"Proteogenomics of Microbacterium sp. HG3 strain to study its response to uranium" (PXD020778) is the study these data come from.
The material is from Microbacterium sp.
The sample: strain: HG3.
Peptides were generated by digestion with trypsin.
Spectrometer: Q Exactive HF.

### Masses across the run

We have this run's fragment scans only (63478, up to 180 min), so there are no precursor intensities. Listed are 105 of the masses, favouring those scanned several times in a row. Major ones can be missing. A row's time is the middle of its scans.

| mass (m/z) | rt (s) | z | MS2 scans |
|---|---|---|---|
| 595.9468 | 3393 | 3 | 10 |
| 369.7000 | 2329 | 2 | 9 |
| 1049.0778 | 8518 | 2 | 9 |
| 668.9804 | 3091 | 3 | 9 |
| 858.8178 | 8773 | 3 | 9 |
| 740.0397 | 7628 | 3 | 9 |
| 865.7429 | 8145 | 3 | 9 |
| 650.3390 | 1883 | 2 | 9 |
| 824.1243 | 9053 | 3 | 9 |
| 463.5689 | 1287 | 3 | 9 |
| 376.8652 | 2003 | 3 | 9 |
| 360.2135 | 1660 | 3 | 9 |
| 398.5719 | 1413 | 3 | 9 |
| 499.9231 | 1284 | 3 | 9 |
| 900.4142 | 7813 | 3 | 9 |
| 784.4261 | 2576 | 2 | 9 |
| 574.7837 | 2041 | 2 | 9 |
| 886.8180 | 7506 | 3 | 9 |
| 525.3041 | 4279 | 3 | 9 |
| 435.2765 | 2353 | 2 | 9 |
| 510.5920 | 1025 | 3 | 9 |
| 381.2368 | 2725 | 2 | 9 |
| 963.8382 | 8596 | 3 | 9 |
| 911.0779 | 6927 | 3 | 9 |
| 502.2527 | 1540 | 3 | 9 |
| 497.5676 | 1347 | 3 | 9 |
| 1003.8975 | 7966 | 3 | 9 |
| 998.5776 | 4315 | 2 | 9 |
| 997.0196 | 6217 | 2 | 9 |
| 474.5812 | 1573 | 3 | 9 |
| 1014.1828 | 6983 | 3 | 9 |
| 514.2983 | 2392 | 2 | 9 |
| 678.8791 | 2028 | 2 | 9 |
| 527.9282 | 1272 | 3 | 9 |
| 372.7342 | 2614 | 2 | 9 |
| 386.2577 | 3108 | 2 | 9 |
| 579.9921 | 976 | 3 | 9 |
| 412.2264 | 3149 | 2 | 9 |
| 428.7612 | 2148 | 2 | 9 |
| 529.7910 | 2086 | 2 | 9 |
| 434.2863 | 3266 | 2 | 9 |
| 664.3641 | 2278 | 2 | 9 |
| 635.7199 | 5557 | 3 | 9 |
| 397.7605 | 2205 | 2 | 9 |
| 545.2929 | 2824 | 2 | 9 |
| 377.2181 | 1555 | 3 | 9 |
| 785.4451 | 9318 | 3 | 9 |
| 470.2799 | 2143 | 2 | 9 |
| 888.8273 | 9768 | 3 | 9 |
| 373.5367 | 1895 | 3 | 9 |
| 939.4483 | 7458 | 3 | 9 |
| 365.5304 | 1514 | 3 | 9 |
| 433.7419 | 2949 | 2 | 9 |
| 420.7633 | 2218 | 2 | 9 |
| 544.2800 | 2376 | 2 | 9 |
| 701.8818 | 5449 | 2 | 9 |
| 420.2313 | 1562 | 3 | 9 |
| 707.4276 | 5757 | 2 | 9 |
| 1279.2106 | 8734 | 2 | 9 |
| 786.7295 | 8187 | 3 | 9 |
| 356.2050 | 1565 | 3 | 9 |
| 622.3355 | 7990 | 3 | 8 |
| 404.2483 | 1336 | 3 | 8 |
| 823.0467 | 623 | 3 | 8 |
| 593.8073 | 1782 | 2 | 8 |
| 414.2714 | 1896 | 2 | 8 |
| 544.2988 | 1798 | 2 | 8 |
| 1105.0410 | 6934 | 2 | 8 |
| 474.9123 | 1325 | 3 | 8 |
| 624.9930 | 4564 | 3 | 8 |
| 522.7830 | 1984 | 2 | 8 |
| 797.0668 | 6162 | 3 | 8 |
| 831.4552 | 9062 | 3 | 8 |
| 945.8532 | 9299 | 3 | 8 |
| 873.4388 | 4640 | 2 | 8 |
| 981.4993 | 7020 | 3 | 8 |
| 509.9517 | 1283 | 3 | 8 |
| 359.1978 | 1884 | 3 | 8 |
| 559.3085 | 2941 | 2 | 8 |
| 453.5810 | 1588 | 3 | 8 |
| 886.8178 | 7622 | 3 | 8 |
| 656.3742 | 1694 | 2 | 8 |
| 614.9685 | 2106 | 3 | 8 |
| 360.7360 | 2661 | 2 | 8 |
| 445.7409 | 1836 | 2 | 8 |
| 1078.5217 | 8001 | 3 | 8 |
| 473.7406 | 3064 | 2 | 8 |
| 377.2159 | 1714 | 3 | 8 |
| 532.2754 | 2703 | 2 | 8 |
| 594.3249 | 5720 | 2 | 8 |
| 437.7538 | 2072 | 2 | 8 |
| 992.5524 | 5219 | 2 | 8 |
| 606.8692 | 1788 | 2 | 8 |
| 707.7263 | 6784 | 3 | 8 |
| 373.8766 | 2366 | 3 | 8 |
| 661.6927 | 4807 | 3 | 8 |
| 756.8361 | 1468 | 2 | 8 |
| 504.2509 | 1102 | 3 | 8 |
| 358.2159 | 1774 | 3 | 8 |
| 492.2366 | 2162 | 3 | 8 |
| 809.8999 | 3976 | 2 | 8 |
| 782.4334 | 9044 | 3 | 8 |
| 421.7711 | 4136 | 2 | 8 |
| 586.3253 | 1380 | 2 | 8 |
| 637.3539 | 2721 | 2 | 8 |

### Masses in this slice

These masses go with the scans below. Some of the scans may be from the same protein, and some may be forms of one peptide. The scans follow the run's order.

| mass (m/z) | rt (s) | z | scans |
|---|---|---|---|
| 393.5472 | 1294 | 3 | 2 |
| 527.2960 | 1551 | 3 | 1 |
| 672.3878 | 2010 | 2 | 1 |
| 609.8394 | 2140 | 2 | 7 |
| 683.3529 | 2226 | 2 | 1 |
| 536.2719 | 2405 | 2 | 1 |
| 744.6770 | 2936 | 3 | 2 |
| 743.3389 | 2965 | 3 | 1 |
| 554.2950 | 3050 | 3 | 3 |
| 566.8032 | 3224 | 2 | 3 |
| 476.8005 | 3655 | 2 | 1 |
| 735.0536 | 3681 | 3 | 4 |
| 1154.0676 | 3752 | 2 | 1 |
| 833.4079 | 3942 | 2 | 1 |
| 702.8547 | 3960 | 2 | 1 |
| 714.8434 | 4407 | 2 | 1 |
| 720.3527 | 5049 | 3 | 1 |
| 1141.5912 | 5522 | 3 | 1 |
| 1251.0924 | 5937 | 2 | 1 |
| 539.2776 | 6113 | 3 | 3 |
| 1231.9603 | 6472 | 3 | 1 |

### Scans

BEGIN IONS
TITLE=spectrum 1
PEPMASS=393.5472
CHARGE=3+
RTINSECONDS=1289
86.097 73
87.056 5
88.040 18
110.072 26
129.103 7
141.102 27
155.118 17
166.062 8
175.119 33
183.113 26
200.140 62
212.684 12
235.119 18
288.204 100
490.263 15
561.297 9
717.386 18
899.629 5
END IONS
Putative peptide: NLPHGVASDIR, 0.99
Interpreted peaks: [(86.097, "imm L/I"), (87.056, "a1"), (88.040, "imm D"), (110.072, "imm H"), (175.119, "y1"), (200.140, "a2"), (235.119, "PH internal"), (288.204, "y2"), (490.263, "y4"), (561.297, "y5"), (717.386, "y7")]

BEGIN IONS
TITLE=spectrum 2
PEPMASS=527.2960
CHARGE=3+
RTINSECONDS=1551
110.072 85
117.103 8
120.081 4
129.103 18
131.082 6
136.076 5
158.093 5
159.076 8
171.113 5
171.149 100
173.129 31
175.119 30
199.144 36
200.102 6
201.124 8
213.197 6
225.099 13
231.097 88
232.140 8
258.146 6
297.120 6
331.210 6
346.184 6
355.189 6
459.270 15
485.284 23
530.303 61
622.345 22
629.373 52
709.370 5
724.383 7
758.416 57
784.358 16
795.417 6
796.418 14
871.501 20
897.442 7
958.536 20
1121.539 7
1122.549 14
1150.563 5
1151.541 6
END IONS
Putative peptide: NRLTHSLEVAQVGR, 0.99
Source protein: Deoxyguanosinetriphosphate triphosphohydrolase (F6W70_09465, A0AAD4A0A5, Microbacterium maritypicum)
Interpreted peaks: [(110.072, "imm H"), (158.093, "y1-NH3"), (171.113, "VA internal"), (173.129, "SL-CO internal"), (175.119, "y1"), (200.102, "AQ internal"), (201.124, "SL internal"), (225.099, "HS internal"), (232.140, "y2"), (331.210, "y3"), (346.184, "b6-H2O++"), (355.189, "b6++"), (459.270, "y4"), (485.284, "b4"), (530.303, "y5"), (622.345, "b5"), (629.373, "y6"), (709.370, "b6"), (758.416, "y7"), (871.501, "y8"), (958.536, "y9")]

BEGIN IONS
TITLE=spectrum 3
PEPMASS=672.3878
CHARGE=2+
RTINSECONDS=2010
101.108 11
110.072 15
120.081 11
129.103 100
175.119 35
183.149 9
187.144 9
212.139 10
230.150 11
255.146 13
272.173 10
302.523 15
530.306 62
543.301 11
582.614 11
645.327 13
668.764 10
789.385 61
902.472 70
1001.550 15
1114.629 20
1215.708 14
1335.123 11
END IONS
Putative peptide: KTLVLGSN[+0.9840]GQLGR, 0.98
Interpreted peaks: [(101.108, "a1"), (175.119, "y1"), (212.139, "b2-H2O"), (230.150, "b2"), (530.306, "y5"), (645.327, "y6"), (789.385, "y8"), (902.472, "y9"), (1001.550, "y10"), (1114.629, "y11")]

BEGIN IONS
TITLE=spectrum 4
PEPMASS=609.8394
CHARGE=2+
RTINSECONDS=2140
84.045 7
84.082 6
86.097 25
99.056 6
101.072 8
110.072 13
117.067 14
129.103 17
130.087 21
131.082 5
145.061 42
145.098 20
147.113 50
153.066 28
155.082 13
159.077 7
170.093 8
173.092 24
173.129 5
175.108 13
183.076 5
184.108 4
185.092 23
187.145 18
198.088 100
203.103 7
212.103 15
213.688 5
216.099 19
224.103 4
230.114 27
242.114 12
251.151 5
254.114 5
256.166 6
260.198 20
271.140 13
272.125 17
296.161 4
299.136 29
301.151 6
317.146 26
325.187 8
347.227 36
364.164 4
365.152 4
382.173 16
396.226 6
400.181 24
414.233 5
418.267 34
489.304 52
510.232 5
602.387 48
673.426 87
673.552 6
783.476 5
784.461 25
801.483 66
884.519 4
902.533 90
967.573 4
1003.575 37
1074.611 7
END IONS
Putative peptide: GSATTQALAASIK, 0.99
Source protein: ATP synthase subunit delta (atpH, A0AAD3ZZS2, Microbacterium maritypicum)
Interpreted peaks: [(84.045, "imm Q-NH3"), (84.082, "imm K-NH3"), (86.097, "imm L/I"), (101.072, "imm Q"), (117.067, "a2"), (129.103, "y1-H2O"), (130.087, "y1-NH3"), (131.082, "SA-CO internal"), (145.061, "b2"), (145.098, "AT-CO internal"), (147.113, "y1"), (155.082, "AT-H2O internal"), (159.077, "SA internal"), (173.092, "AT internal"), (175.108, "TT-CO internal"), (185.092, "TT-H2O internal"), (198.088, "b3-H2O"), (203.103, "TT internal"), (212.103, "TQ-H2O internal"), (216.099, "b3"), (230.114, "TQ internal"), (256.166, "ALA internal"), (260.198, "y2"), (299.136, "b4-H2O"), (301.151, "TQA internal"), (317.146, "b4"), (347.227, "y3"), (400.181, "b5-H2O"), (414.233, "TQAL internal"), (418.267, "y4"), (489.304, "y5"), (602.387, "y6"), (673.426, "y7"), (783.476, "y8-H2O"), (784.461, "y8-NH3"), (801.483, "y8"), (884.519, "y9-H2O"), (902.533, "y9"), (1003.575, "y10"), (1074.611, "y11")]

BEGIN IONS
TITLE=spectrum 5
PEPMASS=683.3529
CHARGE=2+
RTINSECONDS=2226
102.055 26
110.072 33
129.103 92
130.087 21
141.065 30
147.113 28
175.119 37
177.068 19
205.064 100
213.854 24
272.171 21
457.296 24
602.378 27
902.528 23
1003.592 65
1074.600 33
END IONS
Compared with scan 4, this peptide measures about 147.03 Da heavier. Shared peaks include scan 4's y1, y6, y9, y10 and y11.
Putative peptide: M[+15.9949]GSATTQALAASIK, 0.90
Source protein: ATP synthase subunit delta (atpH, A0AAD3ZZS2, Microbacterium maritypicum)
Interpreted peaks: [(129.103, "y1-H2O"), (130.087, "y1-NH3"), (141.065, "b2-CH4SO"), (147.113, "y1"), (177.068, "a2"), (205.064, "b2"), (602.378, "y6"), (902.528, "y9"), (1003.592, "y10"), (1074.600, "y11")]

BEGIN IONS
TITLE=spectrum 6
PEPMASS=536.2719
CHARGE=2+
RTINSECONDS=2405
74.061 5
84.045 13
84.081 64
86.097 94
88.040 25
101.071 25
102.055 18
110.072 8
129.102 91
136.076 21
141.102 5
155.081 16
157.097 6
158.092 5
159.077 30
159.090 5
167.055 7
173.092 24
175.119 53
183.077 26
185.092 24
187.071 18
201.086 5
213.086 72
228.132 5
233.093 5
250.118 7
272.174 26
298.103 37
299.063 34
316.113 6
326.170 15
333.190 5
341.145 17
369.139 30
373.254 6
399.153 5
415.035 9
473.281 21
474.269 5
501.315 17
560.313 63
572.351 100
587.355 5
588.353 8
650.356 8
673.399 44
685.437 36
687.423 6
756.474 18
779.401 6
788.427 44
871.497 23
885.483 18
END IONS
Putative peptide: DAPDISGLQR, 0.90
Interpreted peaks: [(84.045, "imm Q-NH3"), (86.097, "imm L/I"), (88.040, "a1"), (101.071, "imm Q"), (158.092, "y1-NH3"), (159.077, "a2"), (175.119, "y1"), (187.071, "b2"), (326.170, "PDI internal"), (399.153, "b4"), (473.281, "y4"), (560.313, "y5"), (673.399, "y6"), (788.427, "y7"), (885.483, "y8")]
Probable second peptide in the scan: EADAIAQVVR/2 at m/z 536.30, with b2 201.086, b3 316.113, y3 373.254, y4 501.315, y5 572.351, y6 685.437, y7 756.474, y8 871.497

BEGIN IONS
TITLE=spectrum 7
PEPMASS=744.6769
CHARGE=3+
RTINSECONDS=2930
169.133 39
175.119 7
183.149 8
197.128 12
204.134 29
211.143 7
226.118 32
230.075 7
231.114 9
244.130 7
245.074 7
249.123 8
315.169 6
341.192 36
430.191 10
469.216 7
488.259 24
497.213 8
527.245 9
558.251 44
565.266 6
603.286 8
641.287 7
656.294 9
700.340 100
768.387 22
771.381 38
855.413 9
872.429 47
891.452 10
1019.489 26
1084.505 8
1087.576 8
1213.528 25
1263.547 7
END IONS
Putative peptide: DKGEGAPLSGGDEFTAPDFHGK, 0.99
Interpreted peaks: [(183.149, "PL-CO internal"), (204.134, "y2"), (211.143, "PL internal"), (226.118, "b2-H2O"), (230.075, "GGD internal"), (231.114, "FT-H2O internal"), (244.130, "b2"), (245.074, "DE internal"), (249.123, "FT internal"), (341.192, "y3"), (430.191, "b4"), (488.259, "y4"), (497.213, "PDFH internal"), (527.245, "PLSGGD internal"), (558.251, "b6"), (603.286, "y5"), (700.340, "y6"), (768.387, "b8"), (771.381, "y7"), (855.413, "b9"), (872.429, "y8"), (1019.489, "y9"), (1213.528, "b13"), (1263.547, "y11")]

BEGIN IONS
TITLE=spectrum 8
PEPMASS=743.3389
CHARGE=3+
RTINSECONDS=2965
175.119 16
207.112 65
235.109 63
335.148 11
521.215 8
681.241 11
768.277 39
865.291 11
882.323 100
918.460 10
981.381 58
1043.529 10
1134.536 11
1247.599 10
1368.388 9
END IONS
Putative peptide: YAVGDRVGVGC[+57.0215]LVNSC[+57.0215]GEC[+57.0215]R, 0.90
Interpreted peaks: [(175.119, "y1"), (207.112, "a2"), (235.109, "b2"), (335.148, "y2"), (521.215, "y4"), (681.241, "y5"), (768.277, "y6"), (865.291, "y7-NH3"), (882.323, "y7"), (981.381, "y8"), (1134.536, "b11"), (1247.599, "b12")]

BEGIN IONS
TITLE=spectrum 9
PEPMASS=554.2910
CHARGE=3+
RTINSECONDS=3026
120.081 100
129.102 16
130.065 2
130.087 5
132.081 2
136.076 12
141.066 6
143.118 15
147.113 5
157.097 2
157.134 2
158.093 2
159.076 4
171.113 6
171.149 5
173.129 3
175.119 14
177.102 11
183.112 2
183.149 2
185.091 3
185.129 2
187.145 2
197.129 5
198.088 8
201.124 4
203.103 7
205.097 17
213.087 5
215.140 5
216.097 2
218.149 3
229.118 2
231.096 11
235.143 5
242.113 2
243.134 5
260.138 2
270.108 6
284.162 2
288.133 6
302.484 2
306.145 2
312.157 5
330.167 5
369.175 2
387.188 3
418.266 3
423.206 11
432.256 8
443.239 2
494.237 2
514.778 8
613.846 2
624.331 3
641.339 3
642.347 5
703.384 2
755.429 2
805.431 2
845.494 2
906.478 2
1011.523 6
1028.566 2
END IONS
Putative peptide: FGTEVVPLDRDTVGR, 0.99
Source protein: Sn-glycerol-3-phosphate ABC transporter ATP-binding protein UgpC (ugpC, A0ACD4B422, Microbacterium maritypicum)
Interpreted peaks: [(120.081, "imm F"), (129.102, "VG-CO internal"), (141.066, "GT-H2O internal"), (157.097, "VG internal"), (158.093, "y1-NH3"), (159.076, "GT internal"), (173.129, "TV-CO internal"), (175.119, "y1"), (177.102, "a2"), (183.112, "TV-H2O internal"), (197.129, "VP internal"), (201.124, "TV internal"), (203.103, "TE-CO internal"), (205.097, "b2"), (213.087, "TE-H2O internal"), (229.118, "EV internal"), (231.096, "TE internal"), (288.133, "b3-H2O"), (306.145, "b3"), (312.157, "TEV-H2O internal"), (330.167, "TEV internal"), (387.188, "GTEV internal"), (432.256, "y4"), (514.778, "y9++"), (613.846, "y11++"), (703.384, "y6"), (1011.523, "y9-NH3")]

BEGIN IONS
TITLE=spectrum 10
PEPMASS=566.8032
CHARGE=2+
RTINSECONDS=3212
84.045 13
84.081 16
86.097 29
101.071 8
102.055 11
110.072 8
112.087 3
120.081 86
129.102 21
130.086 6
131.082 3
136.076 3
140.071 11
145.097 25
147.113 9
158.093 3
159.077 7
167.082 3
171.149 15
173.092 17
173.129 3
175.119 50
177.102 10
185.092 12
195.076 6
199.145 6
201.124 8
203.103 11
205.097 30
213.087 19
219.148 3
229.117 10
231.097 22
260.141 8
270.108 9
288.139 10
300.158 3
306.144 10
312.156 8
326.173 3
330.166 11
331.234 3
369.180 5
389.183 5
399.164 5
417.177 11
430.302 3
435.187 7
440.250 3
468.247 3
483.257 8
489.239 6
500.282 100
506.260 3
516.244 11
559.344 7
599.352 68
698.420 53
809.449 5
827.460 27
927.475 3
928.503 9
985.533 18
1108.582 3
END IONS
Against scan 9, the neutral mass is about 528.26 Da lighter. Recurring here: scan 9's b2, b3 and y1.
Putative peptide: FGTEVVPLDR, 0.99
Source protein: Sn-glycerol-3-phosphate ABC transporter ATP-binding protein UgpC (ugpC, A0ACD4B422, Microbacterium maritypicum)
Interpreted peaks: [(84.045, "imm E-H2O"), (86.097, "imm L/I"), (102.055, "imm E"), (112.087, "imm R-NH3"), (120.081, "imm F"), (131.082, "GT-CO internal"), (158.093, "y1-NH3"), (159.077, "GT internal"), (171.149, "VV-CO internal"), (175.119, "y1"), (177.102, "a2"), (199.145, "VV internal"), (201.124, "EV-CO internal"), (203.103, "TE-CO internal"), (205.097, "b2"), (213.087, "TE-H2O internal"), (229.117, "EV internal"), (231.097, "TE internal"), (306.144, "b3"), (312.156, "TEV-H2O internal"), (326.173, "PLD internal"), (330.166, "TEV internal"), (417.177, "b4-H2O"), (435.187, "b4"), (483.257, "y4-NH3"), (500.282, "y4"), (516.244, "b5-H2O"), (599.352, "y5"), (698.420, "y6"), (809.449, "y7-H2O"), (827.460, "y7"), (928.503, "y8"), (985.533, "y9")]

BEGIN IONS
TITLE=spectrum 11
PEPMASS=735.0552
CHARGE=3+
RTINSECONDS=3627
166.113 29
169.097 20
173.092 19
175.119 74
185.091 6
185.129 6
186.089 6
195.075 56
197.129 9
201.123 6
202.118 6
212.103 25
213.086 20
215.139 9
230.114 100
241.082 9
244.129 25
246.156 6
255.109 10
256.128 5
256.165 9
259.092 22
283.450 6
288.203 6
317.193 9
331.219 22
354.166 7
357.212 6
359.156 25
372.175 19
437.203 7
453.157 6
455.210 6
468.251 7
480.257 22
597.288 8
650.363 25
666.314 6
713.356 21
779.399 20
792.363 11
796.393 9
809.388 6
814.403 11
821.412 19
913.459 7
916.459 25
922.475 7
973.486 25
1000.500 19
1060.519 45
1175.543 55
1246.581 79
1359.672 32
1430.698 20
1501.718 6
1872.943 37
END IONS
Putative peptide: DRAAVAETVSPALLAEYDRR, 0.90
Interpreted peaks: [(166.113, "y2++"), (175.119, "y1"), (255.109, "b2-NH3"), (256.128, "SPA internal"), (331.219, "y2"), (713.356, "b7"), (792.363, "y6-NH3"), (796.393, "b8-H2O"), (809.388, "y6"), (814.403, "b8"), (922.475, "y7"), (1000.500, "b10"), (1872.943, "b18")]
Probable second peptide in the scan: TQEELTAALADSGHEAVYAAR/3 at m/z 735.02, with b2 230.114, y2 246.156, y3 317.193, b3 359.156, y4 480.257, y6 650.363, y7 779.399, y8 916.459, y9 973.486, y10 1060.519, y11 1175.543, y12 1246.581, y14 1430.698

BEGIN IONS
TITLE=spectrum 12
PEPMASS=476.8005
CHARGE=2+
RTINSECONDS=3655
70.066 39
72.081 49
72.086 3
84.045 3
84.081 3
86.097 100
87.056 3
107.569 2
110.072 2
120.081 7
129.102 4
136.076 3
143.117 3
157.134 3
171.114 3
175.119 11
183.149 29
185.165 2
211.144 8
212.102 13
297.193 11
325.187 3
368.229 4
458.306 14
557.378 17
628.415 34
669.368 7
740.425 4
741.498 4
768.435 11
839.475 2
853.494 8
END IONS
Putative peptide: GGPIAVGLLR, 0.99
Source protein: Molybdopterin-binding protein (PWF71_01995, A0AAJ5VC10, Microbacterium maritypicum)
Interpreted peaks: [(70.066, "imm P"), (72.081, "imm V"), (86.097, "imm L/I"), (87.056, "a2"), (143.117, "AV-CO internal"), (171.114, "AV internal"), (175.119, "y1"), (183.149, "PI-CO internal"), (211.144, "PI internal"), (212.102, "b3"), (297.193, "a4"), (325.187, "b4"), (458.306, "y4"), (557.378, "y5"), (628.415, "y6"), (741.498, "y7")]

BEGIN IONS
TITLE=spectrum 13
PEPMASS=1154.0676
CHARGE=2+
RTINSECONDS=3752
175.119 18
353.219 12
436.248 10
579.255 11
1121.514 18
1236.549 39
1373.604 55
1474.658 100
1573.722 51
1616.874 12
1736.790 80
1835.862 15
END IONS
Putative peptide: LGVTTVYVTHDQTEALTMGDR, 0.90
Source protein: Sn-glycerol-3-phosphate ABC transporter ATP-binding protein UgpC (ugpC, A0ACD4B422, Microbacterium maritypicum)
Interpreted peaks: [(175.119, "y1"), (353.219, "b4-H2O"), (579.255, "y5"), (1121.514, "y10"), (1236.549, "y11"), (1373.604, "y12"), (1474.658, "y13"), (1573.722, "y14"), (1736.790, "y15"), (1835.862, "y16")]

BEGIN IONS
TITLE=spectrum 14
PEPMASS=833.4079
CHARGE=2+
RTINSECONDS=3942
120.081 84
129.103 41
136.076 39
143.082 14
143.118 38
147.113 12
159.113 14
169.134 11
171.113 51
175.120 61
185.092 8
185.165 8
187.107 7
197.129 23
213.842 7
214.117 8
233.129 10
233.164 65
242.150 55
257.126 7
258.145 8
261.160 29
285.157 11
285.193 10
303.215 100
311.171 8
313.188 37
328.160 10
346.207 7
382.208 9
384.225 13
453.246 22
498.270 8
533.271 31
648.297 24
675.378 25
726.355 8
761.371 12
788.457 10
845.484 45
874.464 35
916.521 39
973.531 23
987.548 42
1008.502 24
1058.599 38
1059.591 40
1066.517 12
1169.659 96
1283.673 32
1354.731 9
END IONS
Putative peptide: unidentified

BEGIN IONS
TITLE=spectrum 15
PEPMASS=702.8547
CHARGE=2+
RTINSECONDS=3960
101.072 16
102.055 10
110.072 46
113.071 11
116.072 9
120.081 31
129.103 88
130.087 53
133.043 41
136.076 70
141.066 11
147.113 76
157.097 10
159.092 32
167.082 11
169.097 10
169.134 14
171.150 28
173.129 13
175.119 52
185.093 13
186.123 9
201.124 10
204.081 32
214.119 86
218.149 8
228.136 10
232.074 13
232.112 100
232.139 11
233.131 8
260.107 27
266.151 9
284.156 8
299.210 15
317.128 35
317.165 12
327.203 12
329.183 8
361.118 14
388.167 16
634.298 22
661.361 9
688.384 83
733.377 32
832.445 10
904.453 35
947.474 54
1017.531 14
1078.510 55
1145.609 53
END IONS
Putative peptide: C[+57.0215]VGAITDPMSVVR, 0.99
Source protein: VanZ family protein (PWF71_01975, A0AAJ6ARF8, Microbacterium maritypicum)
Interpreted peaks: [(133.043, "a1"), (175.119, "y1"), (228.136, "VGA internal"), (232.112, "a2"), (260.107, "b2"), (317.128, "b3"), (388.167, "b4"), (688.384, "y6"), (904.453, "y8"), (1017.531, "y9"), (1145.609, "y11")]

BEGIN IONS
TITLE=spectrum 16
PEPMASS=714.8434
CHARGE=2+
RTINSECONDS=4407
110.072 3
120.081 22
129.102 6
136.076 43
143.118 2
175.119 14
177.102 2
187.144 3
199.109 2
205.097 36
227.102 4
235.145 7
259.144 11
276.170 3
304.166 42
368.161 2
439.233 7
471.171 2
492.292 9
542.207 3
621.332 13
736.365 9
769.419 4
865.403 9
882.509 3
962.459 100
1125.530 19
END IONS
Putative peptide: FGVYPEDEAVFR, 0.99
Source protein: Deoxyguanosinetriphosphate triphosphohydrolase (F6W70_09465, A0AAD4A0A5, Microbacterium maritypicum)
Interpreted peaks: [(120.081, "imm F"), (136.076, "imm Y"), (175.119, "y1"), (177.102, "a2"), (199.109, "PE-CO internal"), (205.097, "b2"), (227.102, "PE internal"), (276.170, "a3"), (304.166, "b3"), (471.171, "PEDE internal"), (492.292, "y4"), (542.207, "PEDEA internal"), (621.332, "y5"), (736.365, "y6"), (865.403, "y7"), (962.459, "y8"), (1125.530, "y9")]

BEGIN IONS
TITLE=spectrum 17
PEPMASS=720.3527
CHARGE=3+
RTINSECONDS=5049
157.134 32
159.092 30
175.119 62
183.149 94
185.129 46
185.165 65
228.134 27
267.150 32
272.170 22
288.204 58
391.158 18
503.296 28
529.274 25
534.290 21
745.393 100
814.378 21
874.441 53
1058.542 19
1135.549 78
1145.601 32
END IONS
Putative peptide: ALNEWAEPIGGFEGNAQSLR, 0.90
Source protein: Deoxyguanosinetriphosphate triphosphohydrolase (F6W70_09465, A0AAD4A0A5, Microbacterium maritypicum)
Interpreted peaks: [(157.134, "a2"), (159.092, "imm W"), (175.119, "y1"), (185.129, "b2"), (228.134, "LN internal"), (288.204, "y2"), (503.296, "y4"), (745.393, "y7"), (814.378, "b7"), (874.441, "y8"), (1135.549, "y11")]

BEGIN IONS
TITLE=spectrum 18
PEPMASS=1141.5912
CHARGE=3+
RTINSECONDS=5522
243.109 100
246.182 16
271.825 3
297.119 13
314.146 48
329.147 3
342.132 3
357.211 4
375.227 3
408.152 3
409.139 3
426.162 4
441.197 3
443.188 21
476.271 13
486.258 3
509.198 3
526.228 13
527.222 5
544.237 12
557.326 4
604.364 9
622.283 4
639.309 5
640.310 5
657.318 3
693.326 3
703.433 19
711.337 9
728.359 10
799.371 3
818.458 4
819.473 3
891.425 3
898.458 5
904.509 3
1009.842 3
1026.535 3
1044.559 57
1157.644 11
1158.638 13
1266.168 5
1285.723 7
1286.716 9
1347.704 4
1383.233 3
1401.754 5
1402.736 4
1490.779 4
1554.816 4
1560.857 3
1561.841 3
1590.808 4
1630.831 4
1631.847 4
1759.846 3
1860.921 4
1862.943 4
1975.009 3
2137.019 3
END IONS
Putative peptide: no confident match

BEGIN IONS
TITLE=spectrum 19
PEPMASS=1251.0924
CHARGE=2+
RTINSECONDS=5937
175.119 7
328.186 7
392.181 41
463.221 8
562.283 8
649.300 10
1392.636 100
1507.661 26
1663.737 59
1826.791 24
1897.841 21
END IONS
Putative peptide: LYDIVAYGVDPETSTIDMDEVR, 0.90
Interpreted peaks: [(175.119, "y1"), (328.186, "DIV internal"), (392.181, "b3"), (649.300, "y5"), (1392.636, "y12"), (1507.661, "y13"), (1663.737, "y15"), (1826.791, "y16"), (1897.841, "y17")]

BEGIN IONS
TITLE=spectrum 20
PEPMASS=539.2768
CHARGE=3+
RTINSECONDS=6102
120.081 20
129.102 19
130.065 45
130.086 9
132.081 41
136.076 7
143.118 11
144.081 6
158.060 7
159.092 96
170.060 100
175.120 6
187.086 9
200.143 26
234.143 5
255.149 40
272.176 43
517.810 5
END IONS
Putative peptide: no reliable match

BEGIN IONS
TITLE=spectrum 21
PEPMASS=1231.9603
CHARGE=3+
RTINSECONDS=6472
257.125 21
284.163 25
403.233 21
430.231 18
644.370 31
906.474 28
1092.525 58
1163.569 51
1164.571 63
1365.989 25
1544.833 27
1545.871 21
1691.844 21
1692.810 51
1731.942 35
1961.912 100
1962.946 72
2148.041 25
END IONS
Putative peptide: no peptide assigned

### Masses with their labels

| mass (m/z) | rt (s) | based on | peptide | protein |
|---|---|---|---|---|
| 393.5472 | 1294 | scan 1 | NLPHGVASDIR | - |
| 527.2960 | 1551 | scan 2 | NRLTHSLEVAQVGR | Deoxyguanosinetriphosphate triphosphohydrolase (A0AAD4A0A5) |
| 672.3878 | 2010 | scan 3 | KTLVLGSN[+0.9840]GQLGR | - |
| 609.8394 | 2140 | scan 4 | GSATTQALAASIK | atpH |
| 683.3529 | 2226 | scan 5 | M[+15.9949]GSATTQALAASIK | atpH |
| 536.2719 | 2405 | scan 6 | DAPDISGLQR | - |
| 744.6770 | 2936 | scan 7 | DKGEGAPLSGGDEFTAPDFHGK | - |
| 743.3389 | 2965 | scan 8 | YAVGDRVGVGC[+57.0215]LVNSC[+57.0215]GEC[+57.0215]R | - |
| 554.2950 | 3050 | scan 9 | FGTEVVPLDRDTVGR | ugpC |
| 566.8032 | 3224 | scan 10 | FGTEVVPLDR | ugpC |
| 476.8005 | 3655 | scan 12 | GGPIAVGLLR | Molybdopterin-binding protein (A0AAJ5VC10) |
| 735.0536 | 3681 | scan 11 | DRAAVAETVSPALLAEYDRR | - |
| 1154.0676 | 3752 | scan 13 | LGVTTVYVTHDQTEALTMGDR | ugpC |
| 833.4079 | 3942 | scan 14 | unknown | - |
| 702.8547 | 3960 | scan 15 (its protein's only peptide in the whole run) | C[+57.0215]VGAITDPMSVVR | VanZ family protein (A0AAJ6ARF8) (rests on one peptide) |
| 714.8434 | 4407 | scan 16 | FGVYPEDEAVFR | Deoxyguanosinetriphosphate triphosphohydrolase (A0AAD4A0A5) |
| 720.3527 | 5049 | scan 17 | ALNEWAEPIGGFEGNAQSLR | Deoxyguanosinetriphosphate triphosphohydrolase (A0AAD4A0A5) |
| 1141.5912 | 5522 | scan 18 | unknown | - |
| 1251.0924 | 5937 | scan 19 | LYDIVAYGVDPETSTIDMDEVR | - |
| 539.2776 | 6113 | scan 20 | unknown | - |
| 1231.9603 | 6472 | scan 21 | unknown | - |

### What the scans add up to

- Scans 2, 16 and 17: 3 peptides of Deoxyguanosinetriphosphate triphosphohydrolase (F6W70_09465, A0AAD4A0A5, Microbacterium maritypicum). These scans cover residues 68-81, 115-134 and 183-194 of its 461 residues.
- Scans 4 and 5: 2 peptides of ATP synthase subunit delta (atpH, A0AAD3ZZS2, Microbacterium maritypicum). These scans cover residues 1-14 of its 263 residues.
- Scans 9, 10 and 13: 3 peptides of Sn-glycerol-3-phosphate ABC transporter ATP-binding protein UgpC (ugpC, A0ACD4B422, Microbacterium maritypicum). These scans cover residues 185-205 and 255-269 of its 367 residues.